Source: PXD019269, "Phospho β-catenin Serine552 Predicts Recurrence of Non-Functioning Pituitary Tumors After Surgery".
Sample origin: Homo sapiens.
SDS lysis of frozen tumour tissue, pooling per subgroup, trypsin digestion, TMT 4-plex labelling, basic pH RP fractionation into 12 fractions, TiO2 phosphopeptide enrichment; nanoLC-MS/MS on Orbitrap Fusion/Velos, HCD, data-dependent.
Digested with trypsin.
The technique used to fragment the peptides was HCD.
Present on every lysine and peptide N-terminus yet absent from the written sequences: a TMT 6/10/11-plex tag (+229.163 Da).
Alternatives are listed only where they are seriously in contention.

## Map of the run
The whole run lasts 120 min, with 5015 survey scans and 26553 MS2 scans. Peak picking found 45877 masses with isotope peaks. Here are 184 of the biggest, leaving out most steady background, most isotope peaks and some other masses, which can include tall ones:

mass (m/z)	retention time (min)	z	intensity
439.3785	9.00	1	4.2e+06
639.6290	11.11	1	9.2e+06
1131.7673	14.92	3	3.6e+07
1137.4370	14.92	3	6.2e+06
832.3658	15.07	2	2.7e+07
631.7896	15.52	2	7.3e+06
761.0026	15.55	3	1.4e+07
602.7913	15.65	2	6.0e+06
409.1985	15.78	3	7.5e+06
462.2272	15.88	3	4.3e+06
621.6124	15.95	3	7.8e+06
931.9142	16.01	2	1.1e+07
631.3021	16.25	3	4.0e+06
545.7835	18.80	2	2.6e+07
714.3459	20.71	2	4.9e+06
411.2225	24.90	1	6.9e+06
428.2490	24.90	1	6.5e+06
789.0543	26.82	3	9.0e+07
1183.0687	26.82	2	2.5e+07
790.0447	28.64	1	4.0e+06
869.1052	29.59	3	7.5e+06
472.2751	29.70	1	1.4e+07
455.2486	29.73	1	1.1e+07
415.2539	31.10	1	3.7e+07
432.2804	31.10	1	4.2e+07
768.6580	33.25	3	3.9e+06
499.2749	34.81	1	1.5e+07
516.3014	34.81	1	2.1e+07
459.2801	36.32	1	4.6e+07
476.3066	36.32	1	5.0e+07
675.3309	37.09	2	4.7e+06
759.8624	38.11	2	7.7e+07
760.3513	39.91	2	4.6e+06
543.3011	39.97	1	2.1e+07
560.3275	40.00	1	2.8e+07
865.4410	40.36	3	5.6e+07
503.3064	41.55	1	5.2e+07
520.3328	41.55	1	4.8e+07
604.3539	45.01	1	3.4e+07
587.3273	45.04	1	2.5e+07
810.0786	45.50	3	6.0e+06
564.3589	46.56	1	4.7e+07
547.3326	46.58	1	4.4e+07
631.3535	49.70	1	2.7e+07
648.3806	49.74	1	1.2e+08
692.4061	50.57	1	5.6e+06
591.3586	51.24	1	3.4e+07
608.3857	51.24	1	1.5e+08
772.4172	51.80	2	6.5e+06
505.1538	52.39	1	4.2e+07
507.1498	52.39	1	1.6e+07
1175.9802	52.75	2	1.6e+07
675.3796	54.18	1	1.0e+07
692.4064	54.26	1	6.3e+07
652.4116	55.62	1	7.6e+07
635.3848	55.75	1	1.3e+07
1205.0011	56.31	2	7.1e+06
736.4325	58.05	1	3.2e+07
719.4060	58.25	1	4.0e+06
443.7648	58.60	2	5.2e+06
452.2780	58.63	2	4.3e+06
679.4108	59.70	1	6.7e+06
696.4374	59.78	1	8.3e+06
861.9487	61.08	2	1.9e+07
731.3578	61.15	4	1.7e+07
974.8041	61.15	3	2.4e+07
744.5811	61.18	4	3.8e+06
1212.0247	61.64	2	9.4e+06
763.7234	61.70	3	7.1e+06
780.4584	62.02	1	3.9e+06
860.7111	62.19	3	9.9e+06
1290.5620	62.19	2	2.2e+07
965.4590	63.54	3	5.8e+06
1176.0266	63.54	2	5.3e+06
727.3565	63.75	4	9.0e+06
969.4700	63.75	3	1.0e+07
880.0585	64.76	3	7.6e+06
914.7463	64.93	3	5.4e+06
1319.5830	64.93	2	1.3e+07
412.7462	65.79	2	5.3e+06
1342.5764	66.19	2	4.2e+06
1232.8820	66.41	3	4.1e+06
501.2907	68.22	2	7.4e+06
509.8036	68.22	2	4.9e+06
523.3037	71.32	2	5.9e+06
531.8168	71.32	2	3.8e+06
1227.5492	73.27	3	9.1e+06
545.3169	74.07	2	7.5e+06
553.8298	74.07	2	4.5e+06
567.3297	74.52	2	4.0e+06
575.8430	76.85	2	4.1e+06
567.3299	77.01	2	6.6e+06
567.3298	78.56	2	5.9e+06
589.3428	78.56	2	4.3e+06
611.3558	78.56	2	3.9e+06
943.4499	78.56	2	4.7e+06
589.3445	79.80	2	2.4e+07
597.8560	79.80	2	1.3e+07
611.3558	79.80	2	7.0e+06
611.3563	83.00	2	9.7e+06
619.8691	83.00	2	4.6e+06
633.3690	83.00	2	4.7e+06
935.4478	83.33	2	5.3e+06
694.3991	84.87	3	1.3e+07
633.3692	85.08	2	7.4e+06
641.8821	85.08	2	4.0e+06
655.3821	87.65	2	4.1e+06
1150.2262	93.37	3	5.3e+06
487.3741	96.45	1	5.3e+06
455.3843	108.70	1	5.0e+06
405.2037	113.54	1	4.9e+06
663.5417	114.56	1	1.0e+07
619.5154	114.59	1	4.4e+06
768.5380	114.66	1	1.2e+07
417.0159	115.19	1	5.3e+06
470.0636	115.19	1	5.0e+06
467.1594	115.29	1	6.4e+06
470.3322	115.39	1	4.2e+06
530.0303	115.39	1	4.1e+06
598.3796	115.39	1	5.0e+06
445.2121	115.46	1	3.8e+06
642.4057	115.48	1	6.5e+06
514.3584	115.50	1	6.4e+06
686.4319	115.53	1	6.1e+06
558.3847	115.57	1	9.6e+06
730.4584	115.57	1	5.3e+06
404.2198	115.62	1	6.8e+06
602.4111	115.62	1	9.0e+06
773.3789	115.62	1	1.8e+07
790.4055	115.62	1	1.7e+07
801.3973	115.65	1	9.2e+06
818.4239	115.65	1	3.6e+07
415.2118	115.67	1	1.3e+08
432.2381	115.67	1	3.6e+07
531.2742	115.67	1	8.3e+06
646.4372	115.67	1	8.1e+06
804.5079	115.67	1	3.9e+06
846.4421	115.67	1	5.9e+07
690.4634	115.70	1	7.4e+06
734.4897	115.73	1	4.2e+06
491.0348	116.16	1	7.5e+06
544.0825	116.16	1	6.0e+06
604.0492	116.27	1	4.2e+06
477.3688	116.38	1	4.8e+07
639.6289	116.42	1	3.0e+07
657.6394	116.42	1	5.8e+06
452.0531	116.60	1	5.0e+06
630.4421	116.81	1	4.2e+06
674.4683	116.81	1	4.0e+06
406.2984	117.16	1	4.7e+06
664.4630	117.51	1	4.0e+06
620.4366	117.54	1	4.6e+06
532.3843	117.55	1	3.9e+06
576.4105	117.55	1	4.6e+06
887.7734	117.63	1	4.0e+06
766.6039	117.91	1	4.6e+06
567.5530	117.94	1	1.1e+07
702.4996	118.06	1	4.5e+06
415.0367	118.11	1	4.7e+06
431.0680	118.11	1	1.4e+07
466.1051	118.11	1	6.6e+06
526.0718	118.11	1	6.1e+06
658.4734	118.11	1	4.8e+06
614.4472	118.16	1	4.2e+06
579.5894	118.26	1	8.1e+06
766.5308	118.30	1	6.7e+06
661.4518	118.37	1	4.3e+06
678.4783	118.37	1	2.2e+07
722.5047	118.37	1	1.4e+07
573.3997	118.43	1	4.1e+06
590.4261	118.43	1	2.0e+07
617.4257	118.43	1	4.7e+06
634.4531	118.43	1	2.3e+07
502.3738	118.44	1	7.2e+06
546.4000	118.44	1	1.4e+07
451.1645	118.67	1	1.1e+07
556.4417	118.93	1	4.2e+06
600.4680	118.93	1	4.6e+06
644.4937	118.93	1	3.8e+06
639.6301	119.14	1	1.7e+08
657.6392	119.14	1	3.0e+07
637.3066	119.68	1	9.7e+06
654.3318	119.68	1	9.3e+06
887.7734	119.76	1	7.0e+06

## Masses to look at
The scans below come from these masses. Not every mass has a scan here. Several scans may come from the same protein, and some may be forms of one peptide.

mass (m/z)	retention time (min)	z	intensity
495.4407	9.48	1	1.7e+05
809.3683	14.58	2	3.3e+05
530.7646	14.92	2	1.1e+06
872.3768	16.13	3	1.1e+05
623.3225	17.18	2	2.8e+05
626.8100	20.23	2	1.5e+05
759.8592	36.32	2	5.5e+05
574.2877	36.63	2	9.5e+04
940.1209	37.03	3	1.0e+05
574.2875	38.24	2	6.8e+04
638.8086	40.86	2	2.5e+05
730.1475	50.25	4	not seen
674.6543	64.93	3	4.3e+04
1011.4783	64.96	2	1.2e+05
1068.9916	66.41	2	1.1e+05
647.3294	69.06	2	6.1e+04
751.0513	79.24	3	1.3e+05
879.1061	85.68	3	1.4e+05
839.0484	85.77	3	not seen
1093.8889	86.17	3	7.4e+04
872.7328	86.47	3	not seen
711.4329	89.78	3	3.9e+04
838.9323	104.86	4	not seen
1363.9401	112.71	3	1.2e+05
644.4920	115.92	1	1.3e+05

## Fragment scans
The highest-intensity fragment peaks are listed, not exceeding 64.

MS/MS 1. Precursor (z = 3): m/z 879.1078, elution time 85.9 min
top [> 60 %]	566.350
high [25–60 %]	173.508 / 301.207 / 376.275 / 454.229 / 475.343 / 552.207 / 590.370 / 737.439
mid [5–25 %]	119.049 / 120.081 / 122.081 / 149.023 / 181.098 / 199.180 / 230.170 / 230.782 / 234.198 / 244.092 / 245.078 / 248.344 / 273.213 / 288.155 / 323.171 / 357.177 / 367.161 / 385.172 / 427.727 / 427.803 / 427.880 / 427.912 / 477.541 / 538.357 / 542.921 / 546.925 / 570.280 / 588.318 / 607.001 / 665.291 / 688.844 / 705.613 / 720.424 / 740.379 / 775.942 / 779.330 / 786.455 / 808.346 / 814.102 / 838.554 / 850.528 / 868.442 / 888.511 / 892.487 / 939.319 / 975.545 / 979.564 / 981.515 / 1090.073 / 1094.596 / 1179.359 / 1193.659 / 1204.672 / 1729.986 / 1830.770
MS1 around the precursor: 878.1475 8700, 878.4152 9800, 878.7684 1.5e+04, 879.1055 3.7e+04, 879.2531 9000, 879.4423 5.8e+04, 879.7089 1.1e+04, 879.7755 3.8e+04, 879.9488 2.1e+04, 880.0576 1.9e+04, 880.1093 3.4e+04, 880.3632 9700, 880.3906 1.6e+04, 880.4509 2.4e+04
Fragment annotation: b_4 at 566.350 | y_1 at 376.275 | b_1 at 301.207 | y_4 at 737.439 | y_3 at 590.370 | y_2 at 475.343 | a_4 at 538.357 | y_7 at 1094.596 | b_6 at 720.424 | whole tag at 230.170 | b_8 at 888.511 | y_5 at 850.528 | internal PAPG at 323.171 | a_1 at 273.213 | internal DE at 245.078 | y_6 at 979.564 | F immonium at 120.081 | b_9 at 975.545 | y_8 at 1193.659
Putative peptide: APPAPGPASGGS(ph)GEVDELFDVK (probable); APPAPGPAS(ph)GGSGEVDELFDVK (outside chance)

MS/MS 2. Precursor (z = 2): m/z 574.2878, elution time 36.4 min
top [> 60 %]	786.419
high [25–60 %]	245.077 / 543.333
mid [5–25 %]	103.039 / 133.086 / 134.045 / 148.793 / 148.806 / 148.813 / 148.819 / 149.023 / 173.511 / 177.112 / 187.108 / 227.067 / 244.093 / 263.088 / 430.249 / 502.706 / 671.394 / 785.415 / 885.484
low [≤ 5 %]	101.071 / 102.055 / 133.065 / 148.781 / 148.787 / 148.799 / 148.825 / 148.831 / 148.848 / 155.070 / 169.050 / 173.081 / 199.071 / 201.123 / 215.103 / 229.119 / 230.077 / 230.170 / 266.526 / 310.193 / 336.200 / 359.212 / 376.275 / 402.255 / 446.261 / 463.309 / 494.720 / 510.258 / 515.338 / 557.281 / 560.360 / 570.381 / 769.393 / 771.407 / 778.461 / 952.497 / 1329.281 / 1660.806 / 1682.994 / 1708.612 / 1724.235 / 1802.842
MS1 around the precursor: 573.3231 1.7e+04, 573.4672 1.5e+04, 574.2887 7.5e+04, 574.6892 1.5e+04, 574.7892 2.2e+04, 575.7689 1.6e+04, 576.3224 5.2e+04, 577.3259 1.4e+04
Fragment annotation: b_5 at 786.419 | y_2-H2O at 245.077 | b_3 at 543.333 | b_2 at 430.249 | b_4 at 671.394 | y_1 at 134.045 | b_6 at 885.484 | internal QD at 244.093 | internal DV-CO at 187.108 | y_2 at 263.088 | whole tag at 230.170 | a_3 at 515.338 | internal VE at 229.119 | b_1 at 359.212 | Q immonium at 101.071 | b_5-NH3 at 769.393 | E immonium at 102.055 | internal DV at 215.103 | a_2 at 402.255 | internal VE-CO at 201.123
Putative peptide: EALQDVED (secure)

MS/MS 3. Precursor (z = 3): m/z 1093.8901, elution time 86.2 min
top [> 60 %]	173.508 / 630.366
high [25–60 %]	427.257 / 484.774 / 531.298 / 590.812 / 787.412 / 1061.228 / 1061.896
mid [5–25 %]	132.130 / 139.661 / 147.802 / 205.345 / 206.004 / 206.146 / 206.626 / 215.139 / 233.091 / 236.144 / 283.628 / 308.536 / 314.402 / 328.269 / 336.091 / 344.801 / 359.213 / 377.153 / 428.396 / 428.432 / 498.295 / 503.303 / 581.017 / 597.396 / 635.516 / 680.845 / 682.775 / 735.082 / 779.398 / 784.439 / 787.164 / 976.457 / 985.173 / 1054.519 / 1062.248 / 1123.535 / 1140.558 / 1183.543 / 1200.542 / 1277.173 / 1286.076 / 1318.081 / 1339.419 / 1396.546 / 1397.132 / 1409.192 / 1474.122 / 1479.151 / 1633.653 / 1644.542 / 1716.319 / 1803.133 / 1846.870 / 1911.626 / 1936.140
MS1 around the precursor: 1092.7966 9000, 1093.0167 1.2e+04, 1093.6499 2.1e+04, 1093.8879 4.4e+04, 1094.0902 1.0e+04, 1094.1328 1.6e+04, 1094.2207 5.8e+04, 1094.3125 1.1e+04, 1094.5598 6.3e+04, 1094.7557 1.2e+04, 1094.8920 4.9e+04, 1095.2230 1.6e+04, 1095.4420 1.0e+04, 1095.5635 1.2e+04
Fragment annotation: b_4 at 630.366 | y_8²⁺ at 590.812 | prec-H3PO4³⁺ at 1061.228 | b_3 at 531.298 | y_5²⁺ at 427.257 | y_6²⁺ at 484.774 | y_12-H3PO4²⁺ at 787.412 | b_6 at 784.439 | b_1 at 359.213 | a_3 at 503.303
Putative peptide: ETAVPGPLGIEDISPNLS(ph)PDDKSFSR (probable)

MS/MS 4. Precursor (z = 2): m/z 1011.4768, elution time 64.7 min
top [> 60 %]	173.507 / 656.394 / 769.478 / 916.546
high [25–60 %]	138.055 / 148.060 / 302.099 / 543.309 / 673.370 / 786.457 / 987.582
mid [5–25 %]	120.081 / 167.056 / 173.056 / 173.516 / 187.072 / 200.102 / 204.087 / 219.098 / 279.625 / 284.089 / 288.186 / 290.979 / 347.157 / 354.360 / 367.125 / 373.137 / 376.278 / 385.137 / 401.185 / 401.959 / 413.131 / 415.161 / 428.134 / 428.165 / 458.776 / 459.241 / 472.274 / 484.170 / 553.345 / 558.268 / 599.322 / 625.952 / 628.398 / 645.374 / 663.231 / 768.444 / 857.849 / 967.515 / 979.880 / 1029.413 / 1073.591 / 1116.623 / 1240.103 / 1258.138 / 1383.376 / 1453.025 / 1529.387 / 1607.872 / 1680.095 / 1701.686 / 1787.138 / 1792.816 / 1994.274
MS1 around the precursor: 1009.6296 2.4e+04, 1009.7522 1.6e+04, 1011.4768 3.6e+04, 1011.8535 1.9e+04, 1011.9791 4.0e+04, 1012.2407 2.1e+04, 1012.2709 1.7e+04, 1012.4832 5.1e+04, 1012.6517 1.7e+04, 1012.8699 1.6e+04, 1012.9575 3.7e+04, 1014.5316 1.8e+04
Fragment annotation: b_5 at 769.478 | b_4 at 656.394 | b_6 at 916.546 | internal EDG at 302.099 | b_7 at 987.582 | b_3 at 543.309 | y_1 at 148.060 | internal DGEA at 373.137 | b_8 at 1116.623 | a_4 at 628.398 | internal EDG-H2O at 284.089 | y_2 at 219.098 | internal AGA at 200.102 | b_2 at 472.274 | y_4 at 347.157 | F immonium at 120.081
Putative peptide: QNALLFAEEEDGEAGAE (secure)

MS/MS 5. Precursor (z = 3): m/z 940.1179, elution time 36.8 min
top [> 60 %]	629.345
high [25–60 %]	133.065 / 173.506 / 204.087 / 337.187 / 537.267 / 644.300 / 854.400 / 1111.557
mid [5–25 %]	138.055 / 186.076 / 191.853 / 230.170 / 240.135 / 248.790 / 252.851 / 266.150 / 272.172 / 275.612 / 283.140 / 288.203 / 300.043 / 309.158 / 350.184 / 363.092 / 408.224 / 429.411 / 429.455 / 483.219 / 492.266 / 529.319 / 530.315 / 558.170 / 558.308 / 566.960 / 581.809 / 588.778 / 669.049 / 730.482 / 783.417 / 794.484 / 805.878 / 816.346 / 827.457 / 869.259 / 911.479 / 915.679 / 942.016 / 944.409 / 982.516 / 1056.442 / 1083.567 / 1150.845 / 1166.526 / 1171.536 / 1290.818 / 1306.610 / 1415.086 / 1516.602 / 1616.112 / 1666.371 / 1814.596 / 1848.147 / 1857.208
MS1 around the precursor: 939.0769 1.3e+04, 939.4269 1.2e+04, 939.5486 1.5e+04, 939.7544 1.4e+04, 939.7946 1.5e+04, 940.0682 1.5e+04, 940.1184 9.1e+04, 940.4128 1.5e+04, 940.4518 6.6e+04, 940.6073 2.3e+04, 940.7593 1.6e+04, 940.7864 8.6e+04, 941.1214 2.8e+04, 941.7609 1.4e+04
Fragment annotation: b_4 at 629.345 | b_9 at 1111.557 | y_17²⁺ at 854.400 | internal PPAA at 337.187 | y_5 at 644.300 | internal PPAAAE at 537.267 | y_2 at 272.172 | b_3 at 558.308 | internal PPA at 266.150 | y_9 at 944.409 | b_7 at 911.479 | y_7 at 816.346 | internal PGQAE at 483.219 | b_8 at 982.516 | internal PGQ at 283.140 | internal PPAAA at 408.224 | y_11 at 1171.536 | whole tag at 230.170 | y_16²⁺ at 805.878 | a_9 at 1083.567 | a_3 at 530.315 | internal PAA at 240.135 | b_6 at 783.417
Putative peptide: AQEAPGQAEPPAAAEVQGAGN(deam)ENEPR (probable)

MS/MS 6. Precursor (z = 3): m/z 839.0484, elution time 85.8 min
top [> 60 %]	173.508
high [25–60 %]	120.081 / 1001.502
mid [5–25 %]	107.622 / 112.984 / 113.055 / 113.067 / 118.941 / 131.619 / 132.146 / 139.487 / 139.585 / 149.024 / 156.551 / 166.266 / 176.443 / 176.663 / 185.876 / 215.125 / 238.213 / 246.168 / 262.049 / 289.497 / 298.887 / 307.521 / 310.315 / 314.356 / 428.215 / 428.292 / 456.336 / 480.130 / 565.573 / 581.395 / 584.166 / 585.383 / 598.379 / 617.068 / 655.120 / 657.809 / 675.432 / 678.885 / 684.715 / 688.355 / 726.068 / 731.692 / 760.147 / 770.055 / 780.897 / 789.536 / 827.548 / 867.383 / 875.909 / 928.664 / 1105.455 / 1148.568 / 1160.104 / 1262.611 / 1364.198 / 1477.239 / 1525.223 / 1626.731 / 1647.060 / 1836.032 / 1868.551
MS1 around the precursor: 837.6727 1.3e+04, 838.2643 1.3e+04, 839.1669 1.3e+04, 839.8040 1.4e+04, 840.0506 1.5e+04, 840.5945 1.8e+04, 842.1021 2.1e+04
Fragment annotation: F immonium at 120.081 | b_7 at 1001.502 | b_3 at 585.383 | b_8 at 1148.568 | b_9 at 1262.611 | b_2 at 456.336
Putative peptide: LLEDGEDFNLGDALDSSNSM(ox)Q (favoured)

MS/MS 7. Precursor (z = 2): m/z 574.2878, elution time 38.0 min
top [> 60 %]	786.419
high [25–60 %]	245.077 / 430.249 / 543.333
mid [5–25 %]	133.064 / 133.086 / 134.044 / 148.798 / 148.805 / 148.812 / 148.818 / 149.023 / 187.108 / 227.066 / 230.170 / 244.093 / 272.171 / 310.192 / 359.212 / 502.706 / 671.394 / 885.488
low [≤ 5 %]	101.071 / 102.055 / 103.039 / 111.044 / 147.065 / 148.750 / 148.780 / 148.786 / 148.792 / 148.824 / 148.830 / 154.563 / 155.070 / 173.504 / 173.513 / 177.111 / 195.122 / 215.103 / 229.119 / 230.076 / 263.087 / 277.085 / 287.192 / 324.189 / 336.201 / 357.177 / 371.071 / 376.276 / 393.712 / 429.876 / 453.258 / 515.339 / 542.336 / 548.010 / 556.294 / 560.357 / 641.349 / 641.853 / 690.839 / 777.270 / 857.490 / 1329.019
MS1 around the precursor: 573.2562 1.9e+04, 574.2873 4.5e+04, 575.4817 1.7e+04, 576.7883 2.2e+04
The same precursor as scan 2, but 2 min later. Recurring here: scan 2's b_1, b_2, b_3, b_4, b_5, b_6, y_1 and y_2.
Fragment annotation: b_5 at 786.419 | b_3 at 543.333 | y_2-H2O at 245.077 | b_2 at 430.249 | b_4 at 671.394 | internal DV-CO at 187.108 | internal QD at 244.093 | b_6 at 885.488 | y_1 at 134.044 | b_1 at 359.212 | whole tag at 230.170 | E immonium at 102.055 | y_2 at 263.087 | internal VE at 229.119 | a_3 at 515.339 | internal DV at 215.103 | a_6 at 857.490 | internal LQD at 357.177 | Q immonium at 101.071
Putative peptide: EALQDVED (secure)

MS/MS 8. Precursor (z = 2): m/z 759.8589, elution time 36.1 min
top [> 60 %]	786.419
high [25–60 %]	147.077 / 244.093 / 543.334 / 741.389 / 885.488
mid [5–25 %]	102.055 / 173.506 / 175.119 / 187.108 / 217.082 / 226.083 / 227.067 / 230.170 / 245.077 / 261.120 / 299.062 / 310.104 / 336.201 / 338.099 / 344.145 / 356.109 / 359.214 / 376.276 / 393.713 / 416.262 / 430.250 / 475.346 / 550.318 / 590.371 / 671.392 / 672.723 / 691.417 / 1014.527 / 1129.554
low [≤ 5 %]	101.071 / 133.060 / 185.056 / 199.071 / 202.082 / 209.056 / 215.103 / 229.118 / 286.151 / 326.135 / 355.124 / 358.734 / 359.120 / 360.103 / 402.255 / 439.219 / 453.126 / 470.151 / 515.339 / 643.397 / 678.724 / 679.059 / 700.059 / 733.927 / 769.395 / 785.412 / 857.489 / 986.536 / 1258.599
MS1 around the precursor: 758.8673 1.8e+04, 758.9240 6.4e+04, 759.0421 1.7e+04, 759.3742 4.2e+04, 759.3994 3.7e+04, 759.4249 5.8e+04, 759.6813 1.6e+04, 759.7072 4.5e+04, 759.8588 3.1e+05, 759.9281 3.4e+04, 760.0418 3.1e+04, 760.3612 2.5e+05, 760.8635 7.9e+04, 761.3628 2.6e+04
Compared with scan 2, the neutral mass is about 371.14 Da heavier. Recurring here: that scan's b_1, b_2, b_3, b_4, b_5 and b_6.
Fragment annotation: b_5 at 786.419 | b_3 at 543.334 | y_2-NH3 at 244.093 | b_6 at 885.488 | y_1 at 147.077 | internal ED-H2O at 227.067 | b_4 at 671.392 | y_2 at 261.120 | internal ED at 245.077 | b_2 at 430.250 | b_7 at 1014.527 | b_8 at 1129.554 | b_1 at 359.214 | internal ED-CO at 217.082 | internal DVE at 344.145 | internal DV-CO at 187.108 | whole tag at 230.170 | E immonium at 102.055 | a_6 at 857.489 | b_9 at 1258.599 | internal DV at 215.103 | internal VE at 229.118 | internal DEN at 359.120 | Q immonium at 101.071 | b_5-NH3 at 769.395 | a_4 at 643.397 | a_3 at 515.339 | internal DVE-H2O at 326.135 | a_7 at 986.536 | a_2 at 402.255
Putative peptide: EALQDVEDENQ (secure)

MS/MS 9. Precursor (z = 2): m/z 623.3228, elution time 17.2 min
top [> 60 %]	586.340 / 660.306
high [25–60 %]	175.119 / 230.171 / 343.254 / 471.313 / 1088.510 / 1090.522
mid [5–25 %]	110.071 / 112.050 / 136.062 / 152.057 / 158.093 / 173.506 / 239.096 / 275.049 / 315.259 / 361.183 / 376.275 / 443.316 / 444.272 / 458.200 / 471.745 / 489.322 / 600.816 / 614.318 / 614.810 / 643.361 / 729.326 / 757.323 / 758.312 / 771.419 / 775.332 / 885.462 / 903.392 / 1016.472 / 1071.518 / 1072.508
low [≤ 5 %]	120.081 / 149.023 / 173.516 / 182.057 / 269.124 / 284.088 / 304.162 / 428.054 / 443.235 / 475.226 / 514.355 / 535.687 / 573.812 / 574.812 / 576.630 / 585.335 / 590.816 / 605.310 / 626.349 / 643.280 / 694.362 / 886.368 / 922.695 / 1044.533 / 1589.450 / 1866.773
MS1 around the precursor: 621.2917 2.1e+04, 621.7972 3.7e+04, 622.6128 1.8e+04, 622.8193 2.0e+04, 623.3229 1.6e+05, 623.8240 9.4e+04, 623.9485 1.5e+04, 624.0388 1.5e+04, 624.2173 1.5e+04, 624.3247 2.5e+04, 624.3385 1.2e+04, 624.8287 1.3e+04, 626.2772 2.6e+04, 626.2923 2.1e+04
Fragment annotation: y_6 at 660.306 | b_3 at 586.340 | whole tag at 230.171 | y_1 at 175.119 | b_1 at 343.254 | b_2 at 471.313 | prec-NH3²⁺ at 614.810 | y_7 at 775.332 | y_8 at 903.392 | a_1 at 315.259 | prec-H2O²⁺ at 614.318 | b_8 at 1071.518 | b_5 at 771.419 | y_3 at 361.183 | y_4-NH3 at 458.200 | y_1-NH3 at 158.093 | b_6 at 885.462 | y_7-NH3 at 758.312 | b_4 at 643.361 | a_2 at 443.316 | y_7-H2O at 757.323 | y_6-NH3 at 643.280 | y_2 at 304.162 | y_8-NH3 at 886.368 | y_4 at 475.226
Putative peptide: LQN(deam)GQNGER (secure)

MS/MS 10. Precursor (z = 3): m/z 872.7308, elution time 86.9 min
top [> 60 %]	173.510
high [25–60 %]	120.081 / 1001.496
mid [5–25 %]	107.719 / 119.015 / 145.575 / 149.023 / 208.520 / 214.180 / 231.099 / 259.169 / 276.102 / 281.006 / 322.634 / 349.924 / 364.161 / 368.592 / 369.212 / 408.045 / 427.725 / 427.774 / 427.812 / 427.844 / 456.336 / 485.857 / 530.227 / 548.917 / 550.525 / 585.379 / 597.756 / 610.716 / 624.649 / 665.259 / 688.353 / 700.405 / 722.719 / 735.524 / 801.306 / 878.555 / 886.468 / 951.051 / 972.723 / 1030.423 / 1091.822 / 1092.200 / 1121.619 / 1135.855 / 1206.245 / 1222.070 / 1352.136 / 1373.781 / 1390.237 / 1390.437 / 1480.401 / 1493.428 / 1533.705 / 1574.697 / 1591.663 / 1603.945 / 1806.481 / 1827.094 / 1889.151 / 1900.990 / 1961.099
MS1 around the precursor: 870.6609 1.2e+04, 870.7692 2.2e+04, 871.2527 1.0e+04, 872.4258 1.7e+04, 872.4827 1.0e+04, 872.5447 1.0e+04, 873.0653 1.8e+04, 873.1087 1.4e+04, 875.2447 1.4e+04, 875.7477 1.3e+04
Fragment annotation: F immonium at 120.081 | b_7 at 1001.496 | b_4 at 700.405 | b_2 at 456.336 | b_6 at 886.468 | y_6-H2O at 665.259 | b_3 at 585.379 | y_2-NH3 at 231.099
Putative peptide: LLEDGEDFNLGDALDSSNSM(ox)QT (uncertain)

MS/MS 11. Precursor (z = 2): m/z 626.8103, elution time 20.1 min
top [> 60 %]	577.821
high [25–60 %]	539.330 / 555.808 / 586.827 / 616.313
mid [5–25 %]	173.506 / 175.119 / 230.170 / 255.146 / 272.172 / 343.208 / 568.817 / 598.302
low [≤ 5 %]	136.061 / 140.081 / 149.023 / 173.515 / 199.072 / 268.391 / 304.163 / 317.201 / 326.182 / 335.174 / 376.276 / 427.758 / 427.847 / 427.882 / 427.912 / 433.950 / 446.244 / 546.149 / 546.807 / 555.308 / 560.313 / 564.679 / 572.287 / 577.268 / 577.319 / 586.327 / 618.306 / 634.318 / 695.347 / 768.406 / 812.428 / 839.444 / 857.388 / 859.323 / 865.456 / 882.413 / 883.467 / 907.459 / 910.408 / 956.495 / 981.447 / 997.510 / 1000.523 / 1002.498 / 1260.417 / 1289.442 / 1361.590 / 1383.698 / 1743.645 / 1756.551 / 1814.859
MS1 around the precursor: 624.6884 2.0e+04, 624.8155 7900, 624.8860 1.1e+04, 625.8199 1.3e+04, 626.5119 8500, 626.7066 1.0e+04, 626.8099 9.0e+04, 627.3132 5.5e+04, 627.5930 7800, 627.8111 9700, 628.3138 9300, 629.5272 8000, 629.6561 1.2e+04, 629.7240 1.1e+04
Fragment annotation: prec-H3PO4²⁺ at 577.821 | y_5 at 539.330 | b_4-H3PO4 at 616.313 | y_2 at 272.172 | y_2-NH3 at 255.146 | y_3 at 343.208 | y_1 at 175.119 | whole tag at 230.170 | b_2 at 446.244 | b_6 at 910.408 | b_1 at 317.201 | a_6 at 882.413 | y_3-NH3 at 326.182 | b_6-H3PO4 at 812.428 | b_7-H3PO4 at 883.467 | b_7 at 981.447
Putative peptide: SETS(ph)PVAPR (probable); SET(ph)SPVAPR (outside chance)

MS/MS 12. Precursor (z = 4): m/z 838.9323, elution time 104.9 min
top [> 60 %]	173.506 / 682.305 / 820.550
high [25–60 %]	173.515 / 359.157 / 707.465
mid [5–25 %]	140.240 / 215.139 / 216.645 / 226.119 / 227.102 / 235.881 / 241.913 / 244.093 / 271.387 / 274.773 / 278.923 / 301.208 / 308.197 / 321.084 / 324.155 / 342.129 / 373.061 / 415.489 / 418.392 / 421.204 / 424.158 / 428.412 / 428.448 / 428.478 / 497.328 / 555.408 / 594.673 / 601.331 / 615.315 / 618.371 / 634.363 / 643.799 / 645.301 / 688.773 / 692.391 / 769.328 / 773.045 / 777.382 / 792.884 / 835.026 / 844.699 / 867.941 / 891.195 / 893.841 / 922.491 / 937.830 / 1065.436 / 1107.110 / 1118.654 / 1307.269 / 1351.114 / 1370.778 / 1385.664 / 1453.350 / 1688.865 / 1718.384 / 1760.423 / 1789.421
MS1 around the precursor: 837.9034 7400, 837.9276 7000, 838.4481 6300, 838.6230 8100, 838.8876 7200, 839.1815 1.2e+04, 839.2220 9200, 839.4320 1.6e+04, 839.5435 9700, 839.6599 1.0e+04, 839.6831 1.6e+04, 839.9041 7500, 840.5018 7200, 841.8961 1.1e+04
Fragment annotation: b_6 at 820.550 | y_6 at 682.305 | y_3 at 359.157 | b_5 at 707.465 | internal PPE at 324.155 | internal LPP at 308.197 | internal PPPPPE at 615.315 | b_3 at 497.328 | b_1 at 301.208 | y_2-H2O at 244.093 | y_3-NH3 at 342.129 | y_10-NH3 at 1065.436
Putative peptide: APVPLLPPLPPPPPEPESSEDPTSPPEPQD (uncertain)

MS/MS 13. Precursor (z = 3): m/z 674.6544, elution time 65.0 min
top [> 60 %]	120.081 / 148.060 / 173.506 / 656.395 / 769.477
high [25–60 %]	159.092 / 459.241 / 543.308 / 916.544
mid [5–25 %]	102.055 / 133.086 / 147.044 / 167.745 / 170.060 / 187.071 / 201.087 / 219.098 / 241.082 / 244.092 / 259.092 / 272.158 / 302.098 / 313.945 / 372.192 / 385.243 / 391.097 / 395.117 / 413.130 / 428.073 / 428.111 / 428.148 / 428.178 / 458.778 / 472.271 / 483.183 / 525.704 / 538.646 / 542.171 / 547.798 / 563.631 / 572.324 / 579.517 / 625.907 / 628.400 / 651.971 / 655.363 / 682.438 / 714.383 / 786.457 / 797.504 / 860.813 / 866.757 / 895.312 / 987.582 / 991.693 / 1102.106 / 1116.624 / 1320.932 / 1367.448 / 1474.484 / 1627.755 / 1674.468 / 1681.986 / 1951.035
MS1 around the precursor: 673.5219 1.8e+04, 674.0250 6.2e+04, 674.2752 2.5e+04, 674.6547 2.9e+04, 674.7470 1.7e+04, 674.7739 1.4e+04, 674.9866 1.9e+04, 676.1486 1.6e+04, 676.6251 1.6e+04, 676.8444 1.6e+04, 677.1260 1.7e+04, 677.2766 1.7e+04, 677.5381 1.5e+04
Same neutral mass as scan 4, at another charge and at about the same time. Recurring here: scan 4's b_3, b_4, b_5, b_6, b_7, b_8, y_1 and y_2.
Fragment annotation: b_5 at 769.477 | b_4 at 656.395 | F immonium at 120.081 | y_1 at 148.060 | b_3 at 543.308 | b_6 at 916.544 | y_2 at 219.098 | internal EDG at 302.098 | b_2 at 472.271 | E immonium at 102.055 | b_8 at 1116.624 | a_4 at 628.400 | b_7 at 987.582 | y_2-H2O at 201.087
Putative peptide: QNALLFAEEEDGEAGAE (secure)

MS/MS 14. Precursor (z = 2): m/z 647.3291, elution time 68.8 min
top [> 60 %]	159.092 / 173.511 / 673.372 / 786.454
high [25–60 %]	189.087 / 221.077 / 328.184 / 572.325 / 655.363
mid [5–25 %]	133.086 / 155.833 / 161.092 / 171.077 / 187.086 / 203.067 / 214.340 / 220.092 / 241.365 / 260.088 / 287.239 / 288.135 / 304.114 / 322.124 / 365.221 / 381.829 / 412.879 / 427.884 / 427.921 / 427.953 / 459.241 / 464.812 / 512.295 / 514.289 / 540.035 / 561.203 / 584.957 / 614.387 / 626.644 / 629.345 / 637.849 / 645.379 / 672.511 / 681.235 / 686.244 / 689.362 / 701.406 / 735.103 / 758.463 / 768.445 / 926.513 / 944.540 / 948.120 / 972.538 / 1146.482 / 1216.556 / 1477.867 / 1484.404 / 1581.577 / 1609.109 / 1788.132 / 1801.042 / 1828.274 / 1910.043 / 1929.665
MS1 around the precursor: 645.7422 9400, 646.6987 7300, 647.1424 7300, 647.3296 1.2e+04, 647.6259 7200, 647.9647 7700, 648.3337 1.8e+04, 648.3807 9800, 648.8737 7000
Fragment annotation: b_5 at 786.454 | b_4 at 673.372 | W immonium at 159.092 | b_4-H2O at 655.363 | y_2 at 221.077 | internal TS at 189.087 | b_3 at 572.325 | b_5-H2O at 768.445 | y_3 at 322.124 | internal TS-CO at 161.092 | b_6 at 972.538 | a_5 at 758.463 | a_6 at 944.540 | a_4 at 645.379 | internal WT at 288.135 | b_2 at 459.241 | y_3-H2O at 304.114 | internal TS-H2O at 171.077 | y_2-H2O at 203.067
Putative peptide: DNLTLWTSD (secure)

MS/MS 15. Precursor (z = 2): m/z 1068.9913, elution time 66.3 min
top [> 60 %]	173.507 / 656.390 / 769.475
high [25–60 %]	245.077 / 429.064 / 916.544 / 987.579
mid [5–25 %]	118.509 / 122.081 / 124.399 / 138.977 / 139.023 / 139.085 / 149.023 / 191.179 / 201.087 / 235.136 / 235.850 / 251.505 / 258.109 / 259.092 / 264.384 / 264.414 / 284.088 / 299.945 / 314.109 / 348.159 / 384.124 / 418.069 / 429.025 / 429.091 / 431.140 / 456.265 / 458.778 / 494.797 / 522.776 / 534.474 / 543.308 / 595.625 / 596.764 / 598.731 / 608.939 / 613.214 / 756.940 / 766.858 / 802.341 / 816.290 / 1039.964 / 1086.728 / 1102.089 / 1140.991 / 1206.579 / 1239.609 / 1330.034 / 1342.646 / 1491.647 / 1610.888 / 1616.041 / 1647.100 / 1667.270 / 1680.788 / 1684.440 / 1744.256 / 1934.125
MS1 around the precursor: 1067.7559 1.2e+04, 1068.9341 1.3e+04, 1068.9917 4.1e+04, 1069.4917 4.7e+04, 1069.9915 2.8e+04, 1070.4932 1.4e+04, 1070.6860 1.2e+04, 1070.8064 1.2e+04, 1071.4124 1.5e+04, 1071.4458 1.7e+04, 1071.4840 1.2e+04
Compared with scan 13, the neutral mass is about 115.03 Da heavier. The peaks in common include scan 13's b_3, b_4, b_5, b_6 and b_7.
Fragment annotation: b_5 at 769.475 | b_4 at 656.390 | y_2-H2O at 245.077 | b_6 at 916.544 | b_7 at 987.579 | internal GEA at 258.109 | internal EEDG at 431.140 | b_3 at 543.308
Putative peptide: QNALLFAEEEDGEAGAED (favoured)

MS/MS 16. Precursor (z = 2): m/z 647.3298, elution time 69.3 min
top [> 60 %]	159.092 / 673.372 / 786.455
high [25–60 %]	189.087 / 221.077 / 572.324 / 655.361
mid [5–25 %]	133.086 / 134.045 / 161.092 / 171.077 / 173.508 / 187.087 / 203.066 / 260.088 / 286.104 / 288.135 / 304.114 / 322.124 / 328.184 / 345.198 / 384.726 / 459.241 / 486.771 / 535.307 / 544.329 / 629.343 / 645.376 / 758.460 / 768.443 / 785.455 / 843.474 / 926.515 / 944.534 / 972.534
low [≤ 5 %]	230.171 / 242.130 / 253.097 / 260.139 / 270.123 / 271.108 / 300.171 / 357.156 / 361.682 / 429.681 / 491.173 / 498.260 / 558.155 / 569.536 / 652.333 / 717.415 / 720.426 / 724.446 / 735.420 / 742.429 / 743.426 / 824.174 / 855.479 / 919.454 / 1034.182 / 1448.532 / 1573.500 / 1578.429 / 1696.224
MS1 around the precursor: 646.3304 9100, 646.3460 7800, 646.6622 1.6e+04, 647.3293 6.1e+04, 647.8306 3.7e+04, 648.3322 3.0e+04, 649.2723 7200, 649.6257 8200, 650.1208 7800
Same precursor as scan 14. The peaks in common include scan 14's b_2, b_3, b_4, b_5, b_6, y_2 and y_3.
Fragment annotation: b_5 at 786.455 | W immonium at 159.092 | b_4 at 673.372 | y_2 at 221.077 | internal TS at 189.087 | b_4-H2O at 655.361 | b_3 at 572.324 | b_5-H2O at 768.443 | a_5 at 758.460 | internal TS-CO at 161.092 | b_6 at 972.534 | b_2 at 459.241 | y_3 at 322.124 | internal TS-H2O at 171.077 | a_3 at 544.329 | y_1 at 134.045 | y_2-H2O at 203.066 | a_4 at 645.376 | internal WT at 288.135 | y_3-H2O at 304.114 | b_1 at 345.198 | internal WT-CO at 260.139 | whole tag at 230.171 | internal LW at 300.171 | internal WT-H2O at 270.123
Putative peptide: DNLTLWTSD (secure)

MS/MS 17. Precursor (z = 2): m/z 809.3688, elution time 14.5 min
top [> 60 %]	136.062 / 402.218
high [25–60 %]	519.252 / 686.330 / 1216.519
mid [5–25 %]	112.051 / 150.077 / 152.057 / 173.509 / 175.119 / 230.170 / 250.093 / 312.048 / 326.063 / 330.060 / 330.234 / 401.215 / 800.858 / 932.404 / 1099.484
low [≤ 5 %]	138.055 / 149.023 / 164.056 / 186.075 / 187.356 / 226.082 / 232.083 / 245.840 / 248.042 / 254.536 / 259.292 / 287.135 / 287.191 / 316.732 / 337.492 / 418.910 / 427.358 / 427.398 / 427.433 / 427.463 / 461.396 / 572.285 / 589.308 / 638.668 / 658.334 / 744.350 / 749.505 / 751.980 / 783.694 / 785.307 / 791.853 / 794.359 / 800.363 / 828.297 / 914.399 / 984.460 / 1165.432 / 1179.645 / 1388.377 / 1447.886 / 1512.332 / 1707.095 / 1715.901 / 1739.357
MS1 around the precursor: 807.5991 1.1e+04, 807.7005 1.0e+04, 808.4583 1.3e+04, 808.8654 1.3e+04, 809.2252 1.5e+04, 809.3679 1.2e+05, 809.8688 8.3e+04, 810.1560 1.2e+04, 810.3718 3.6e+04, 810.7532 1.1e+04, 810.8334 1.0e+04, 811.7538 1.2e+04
Fragment annotation: b_2 at 402.218 | y_4 at 519.252 | y_11 at 1216.519 | b_5 at 686.330 | b_9 at 1099.484 | y_1 at 175.119 | y_8 at 932.404 | whole tag at 230.170 | prec-NH3²⁺ at 800.858 | b_4 at 572.285 | prec-H2O²⁺ at 800.363 | a_5 at 658.334 | b_1 at 287.191 | y_2-NH3 at 287.135 | b_8 at 984.460 | y_8-H2O at 914.399
Putative peptide: GDP(ox)GNP(ox)GQDSQER (favoured)

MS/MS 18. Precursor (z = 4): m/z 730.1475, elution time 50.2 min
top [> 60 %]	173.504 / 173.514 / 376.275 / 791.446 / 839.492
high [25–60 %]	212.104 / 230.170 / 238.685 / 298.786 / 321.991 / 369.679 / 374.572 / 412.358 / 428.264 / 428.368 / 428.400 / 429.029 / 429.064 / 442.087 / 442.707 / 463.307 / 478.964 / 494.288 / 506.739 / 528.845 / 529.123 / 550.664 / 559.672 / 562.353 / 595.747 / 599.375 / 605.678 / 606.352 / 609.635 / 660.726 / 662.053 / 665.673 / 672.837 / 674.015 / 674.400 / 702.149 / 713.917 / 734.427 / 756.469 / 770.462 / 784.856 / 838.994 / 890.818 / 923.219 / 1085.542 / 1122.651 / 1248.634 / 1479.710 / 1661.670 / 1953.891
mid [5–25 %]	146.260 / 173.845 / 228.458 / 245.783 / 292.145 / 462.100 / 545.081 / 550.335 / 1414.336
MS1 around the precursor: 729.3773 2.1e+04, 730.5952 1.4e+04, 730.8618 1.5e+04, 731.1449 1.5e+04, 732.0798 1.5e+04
Fragment annotation: y_6 at 791.446 | y_1 at 376.275 | whole tag at 230.170 | y_5 at 734.427 | y_2 at 463.307 | y_8²⁺ at 494.288 | b_10²⁺ at 713.917 | b_6²⁺ at 528.845 | b_12³⁺ at 559.672 | b_11²⁺ at 770.462 | b_12²⁺ at 838.994 | y_3 at 550.335
Putative peptide: ALPTSKPEGSLHSS(ph)PVGPSSSK (favoured); ALPTSKPEGSLHS(ph)SPVGPSSSK (outside chance)

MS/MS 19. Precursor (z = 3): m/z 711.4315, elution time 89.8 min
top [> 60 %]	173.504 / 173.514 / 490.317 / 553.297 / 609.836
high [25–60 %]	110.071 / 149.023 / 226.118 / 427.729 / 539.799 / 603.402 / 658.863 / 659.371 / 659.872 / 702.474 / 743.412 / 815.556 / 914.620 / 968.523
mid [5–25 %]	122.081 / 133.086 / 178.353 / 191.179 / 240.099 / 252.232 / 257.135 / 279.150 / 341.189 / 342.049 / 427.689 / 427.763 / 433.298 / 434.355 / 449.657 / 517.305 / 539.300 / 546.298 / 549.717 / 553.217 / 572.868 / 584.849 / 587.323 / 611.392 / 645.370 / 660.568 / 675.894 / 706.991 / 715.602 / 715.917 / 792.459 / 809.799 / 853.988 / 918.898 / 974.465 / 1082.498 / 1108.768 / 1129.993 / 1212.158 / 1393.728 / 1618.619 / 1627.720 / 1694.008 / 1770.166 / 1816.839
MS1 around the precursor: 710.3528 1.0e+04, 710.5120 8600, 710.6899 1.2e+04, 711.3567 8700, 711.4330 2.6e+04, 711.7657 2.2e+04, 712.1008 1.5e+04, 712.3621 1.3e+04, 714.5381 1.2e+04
Fragment annotation: b_8²⁺ at 553.297 | b_9²⁺ at 609.836 | y_3 at 490.317 | b_5 at 743.412 | y_4 at 603.402 | b_10²⁺+i at 659.872 | H immonium at 110.071 | b_10²⁺ at 659.371 | y_6 at 815.556 | y_7 at 914.620 | y_5 at 702.474 | b_7 at 968.523 | b_11²⁺ at 715.917 | y_2 at 433.298 | b_3 at 587.323
Putative peptide: IEDGVPQHLVLVLGGK (secure)

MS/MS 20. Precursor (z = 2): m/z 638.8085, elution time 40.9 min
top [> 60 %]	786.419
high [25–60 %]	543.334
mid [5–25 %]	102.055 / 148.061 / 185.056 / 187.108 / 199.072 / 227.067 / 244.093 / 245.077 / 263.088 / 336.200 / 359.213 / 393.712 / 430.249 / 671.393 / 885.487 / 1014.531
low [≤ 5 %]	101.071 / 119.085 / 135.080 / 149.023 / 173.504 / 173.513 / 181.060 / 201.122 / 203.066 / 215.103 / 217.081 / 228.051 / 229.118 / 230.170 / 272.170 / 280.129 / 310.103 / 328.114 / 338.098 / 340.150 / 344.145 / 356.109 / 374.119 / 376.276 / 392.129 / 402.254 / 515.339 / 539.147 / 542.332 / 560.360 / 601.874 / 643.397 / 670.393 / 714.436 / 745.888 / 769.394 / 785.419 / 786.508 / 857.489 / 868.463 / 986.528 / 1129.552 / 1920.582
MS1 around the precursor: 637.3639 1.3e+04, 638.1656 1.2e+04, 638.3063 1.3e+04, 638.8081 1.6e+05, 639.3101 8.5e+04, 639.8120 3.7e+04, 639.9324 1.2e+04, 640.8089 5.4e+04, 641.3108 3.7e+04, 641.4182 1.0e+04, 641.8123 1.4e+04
Relative to scan 2, this peptide measures about 129.04 Da heavier. Shared peaks include scan 2's b_1, b_2, b_3, b_4, b_5 and b_6. Moved by the same mass: that scan's y_1 to 263.088 (y_2 here), y_2 to 392.129 (y_3 here).
Fragment annotation: b_5 at 786.419 | b_3 at 543.334 | y_2 at 263.088 | b_2 at 430.249 | b_4 at 671.393 | y_1 at 148.061 | b_6 at 885.487 | y_2-H2O at 245.077 | internal DV-CO at 187.108 | b_7 at 1014.531 | internal QD at 244.093 | b_1 at 359.213 | E immonium at 102.055 | b_5-NH3 at 769.394 | a_6 at 857.489 | a_3 at 515.339 | internal DV at 215.103 | b_8 at 1129.552 | internal VE at 229.118 | internal DVE at 344.145 | whole tag at 230.170 | a_4 at 643.397 | y_3-H2O at 374.119 | a_2 at 402.254 | internal VE-CO at 201.122 | y_3 at 392.129 | b_6-NH3 at 868.463 | Q immonium at 101.071
Putative peptide: EALQDVEDE (secure)

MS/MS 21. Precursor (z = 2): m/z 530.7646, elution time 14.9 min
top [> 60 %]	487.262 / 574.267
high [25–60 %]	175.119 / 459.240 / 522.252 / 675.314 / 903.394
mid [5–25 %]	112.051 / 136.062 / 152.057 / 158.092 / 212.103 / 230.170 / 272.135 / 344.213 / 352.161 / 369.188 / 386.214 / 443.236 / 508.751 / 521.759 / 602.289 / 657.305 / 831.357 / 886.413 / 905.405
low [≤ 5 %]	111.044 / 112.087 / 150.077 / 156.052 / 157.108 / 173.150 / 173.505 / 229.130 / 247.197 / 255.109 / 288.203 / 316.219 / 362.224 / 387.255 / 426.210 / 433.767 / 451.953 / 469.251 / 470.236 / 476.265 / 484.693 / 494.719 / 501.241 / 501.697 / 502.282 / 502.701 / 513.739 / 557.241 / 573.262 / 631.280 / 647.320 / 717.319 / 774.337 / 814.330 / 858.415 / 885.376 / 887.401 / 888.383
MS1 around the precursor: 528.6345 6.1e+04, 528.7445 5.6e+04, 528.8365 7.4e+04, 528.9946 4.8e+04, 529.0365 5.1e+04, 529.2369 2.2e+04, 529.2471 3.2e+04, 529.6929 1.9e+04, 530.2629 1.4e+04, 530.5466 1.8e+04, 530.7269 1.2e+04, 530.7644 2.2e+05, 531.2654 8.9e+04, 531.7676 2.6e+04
Fragment annotation: b_3 at 574.267 | y_4 at 487.262 | b_4 at 675.314 | y_1 at 175.119 | prec-NH3²⁺ at 522.252 | b_2 at 459.240 | y_5 at 602.289 | y_3-NH3 at 369.188 | whole tag at 230.170 | prec-H2O²⁺ at 521.759 | y_3 at 386.214 | b_6 at 886.413 | b_1 at 344.213 | y_2-NH3 at 272.135 | internal PN at 212.103 | y_1-NH3 at 158.092 | b_4-H2O at 657.305 | y_4-NH3 at 470.236 | a_4 at 647.320 | R-NH3 immonium at 112.087 | y_6 at 717.319 | a_6 at 858.415 | y_4-H2O at 469.251 | a_1 at 316.219 | b_3-NH3 at 557.241 | y_1-H2O at 157.108
Putative peptide: NDDTPNR (probable)

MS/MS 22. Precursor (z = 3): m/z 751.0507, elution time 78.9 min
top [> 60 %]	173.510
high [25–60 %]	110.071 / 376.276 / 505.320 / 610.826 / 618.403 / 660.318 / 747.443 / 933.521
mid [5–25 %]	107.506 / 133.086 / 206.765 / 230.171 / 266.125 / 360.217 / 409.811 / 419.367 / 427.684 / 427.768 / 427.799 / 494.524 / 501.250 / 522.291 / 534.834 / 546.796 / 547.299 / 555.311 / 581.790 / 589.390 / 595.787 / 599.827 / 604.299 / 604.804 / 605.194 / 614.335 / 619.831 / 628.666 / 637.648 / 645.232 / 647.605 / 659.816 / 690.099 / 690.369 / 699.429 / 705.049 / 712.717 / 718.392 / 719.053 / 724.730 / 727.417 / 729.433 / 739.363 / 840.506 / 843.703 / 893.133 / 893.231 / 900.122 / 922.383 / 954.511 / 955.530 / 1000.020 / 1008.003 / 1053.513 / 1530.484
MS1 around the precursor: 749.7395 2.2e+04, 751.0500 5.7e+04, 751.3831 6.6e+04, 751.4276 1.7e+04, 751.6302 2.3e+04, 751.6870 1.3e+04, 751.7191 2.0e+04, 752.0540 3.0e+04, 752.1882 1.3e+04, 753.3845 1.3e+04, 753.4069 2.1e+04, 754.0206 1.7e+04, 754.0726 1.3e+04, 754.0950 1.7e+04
Fragment annotation: y_5 at 933.521 | y_4 at 747.443 | y_3 at 618.403 | b_9-H3PO4²⁺ at 610.826 | H immonium at 110.071 | y_1 at 376.276 | y_2 at 505.320 | b_9²⁺+i at 660.318 | b_7-H3PO4 at 955.530 | b_6-H3PO4 at 840.506 | prec-H3PO4³⁺ at 718.392 | b_9²⁺ at 659.816 | b_7 at 1053.513 | b_5-H3PO4 at 727.417 | b_3-H3PO4 at 501.250 | b_4-H3PO4 at 614.335 | whole tag at 230.171 | b_8²⁺ at 595.787 | y_6-H2O²⁺ at 522.291 | b_8-H3PO4²⁺+i at 547.299 | internal HQ at 266.125 | y_7²⁺ at 599.827 | b_8-H3PO4²⁺ at 546.796 | y_4-H2O at 729.433
Putative peptide: S(ph)DSLILDHQWELEK (uncertain); SDS(ph)LILDHQWELEK (uncertain)

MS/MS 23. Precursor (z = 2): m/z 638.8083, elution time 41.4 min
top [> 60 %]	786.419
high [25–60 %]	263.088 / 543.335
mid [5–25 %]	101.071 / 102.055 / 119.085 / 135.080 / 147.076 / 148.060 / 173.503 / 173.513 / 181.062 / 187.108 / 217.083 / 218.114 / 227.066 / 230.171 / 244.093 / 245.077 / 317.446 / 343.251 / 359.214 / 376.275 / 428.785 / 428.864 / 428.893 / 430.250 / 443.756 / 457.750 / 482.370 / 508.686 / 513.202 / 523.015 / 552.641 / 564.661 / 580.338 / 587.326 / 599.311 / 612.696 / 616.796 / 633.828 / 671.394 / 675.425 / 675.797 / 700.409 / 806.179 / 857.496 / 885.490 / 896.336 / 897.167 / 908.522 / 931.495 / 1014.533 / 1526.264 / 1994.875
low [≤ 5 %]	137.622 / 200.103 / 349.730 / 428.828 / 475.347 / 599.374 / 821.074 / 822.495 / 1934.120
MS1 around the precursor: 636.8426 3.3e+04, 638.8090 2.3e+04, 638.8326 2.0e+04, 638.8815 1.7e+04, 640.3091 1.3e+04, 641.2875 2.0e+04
The same precursor as scan 20. The peaks in common include scan 20's b_2, b_3, b_4, b_5, b_6, b_7, y_1 and y_2.
Fragment annotation: b_5 at 786.419 | b_3 at 543.335 | y_2 at 263.088 | b_4 at 671.394 | y_1 at 148.060 | b_6 at 885.490 | b_2 at 430.250 | y_2-H2O at 245.077 | internal QD at 244.093 | whole tag at 230.171 | b_1 at 359.214 | Q immonium at 101.071 | E immonium at 102.055 | b_7 at 1014.533 | a_6 at 857.496
Putative peptide: EALQDVEDE (secure)

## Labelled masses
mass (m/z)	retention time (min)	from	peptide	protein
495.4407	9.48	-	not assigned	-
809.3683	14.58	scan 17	GDP(ox)GNP(ox)GQDSQER (uncertain)	COL6A3, if the peptide is right
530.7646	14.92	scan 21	NDDTPNR	SCG2
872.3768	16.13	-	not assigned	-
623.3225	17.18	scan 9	LQN(deam)GQNGER	SCG2
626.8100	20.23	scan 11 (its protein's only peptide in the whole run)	SETS(ph)PVAPR (site uncertain)	RAPGEF2 (rests on one peptide)
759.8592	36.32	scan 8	EALQDVEDENQ	YWHAE
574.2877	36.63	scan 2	EALQDVED	YWHAE
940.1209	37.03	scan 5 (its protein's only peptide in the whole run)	AQEAPGQAEPPAAAEVQGAGN(deam)ENEPR	NHERF1 (rests on one peptide)
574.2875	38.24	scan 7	EALQDVED	YWHAE
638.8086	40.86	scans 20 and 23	EALQDVEDE	YWHAE
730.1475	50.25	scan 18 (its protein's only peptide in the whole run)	ALPTSKPEGSLHSS(ph)PVGPSSSK (site uncertain)	ZC3H4 (rests on one peptide)
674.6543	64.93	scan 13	QNALLFAEEEDGEAGAE	VGF
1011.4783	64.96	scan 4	QNALLFAEEEDGEAGAE	VGF
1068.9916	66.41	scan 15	QNALLFAEEEDGEAGAED (uncertain)	VGF, if the peptide is right
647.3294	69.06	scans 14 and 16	DNLTLWTSD	YWHAE (or a close relative)
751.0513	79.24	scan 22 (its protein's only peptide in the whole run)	S(ph)DSLILDHQWELEK (site uncertain)	KIF1A (rests on one peptide)
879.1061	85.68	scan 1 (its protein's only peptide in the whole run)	APPAPGPASGGS(ph)GEVDELFDVK (site uncertain)	COPE (rests on one peptide)
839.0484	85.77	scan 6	LLEDGEDFNLGDALDSSNSM(ox)Q (uncertain)	KRT18 (or a close relative), if the peptide is right
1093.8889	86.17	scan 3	ETAVPGPLGIEDISPNLS(ph)PDDKSFSR	TP53BP1
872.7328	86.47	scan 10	LLEDGEDFNLGDALDSSNSM(ox)QT (uncertain)	KRT18 (or a close relative), if the peptide is right
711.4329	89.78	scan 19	IEDGVPQHLVLVLGGK	COL6A3
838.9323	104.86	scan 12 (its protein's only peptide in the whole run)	APVPLLPPLPPPPPEPESSEDPTSPPEPQD (uncertain)	MECP2, if the peptide is right (rests on one peptide)
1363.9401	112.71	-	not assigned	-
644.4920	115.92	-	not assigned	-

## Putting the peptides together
- Scans 2, 7, 8, 14, 16, 20 and 23: 4 peptides of 14-3-3 protein epsilon (YWHAE, P62258). These scans cover residues 226-234 and 245-255 of its 255 residues. 1 of the peptides could also come from a close relative.
- Scans 9 and 21: 2 peptides of Secretogranin-2 (SCG2, P13521). These scans cover residues 326-334 and 576-582 of its 617 residues.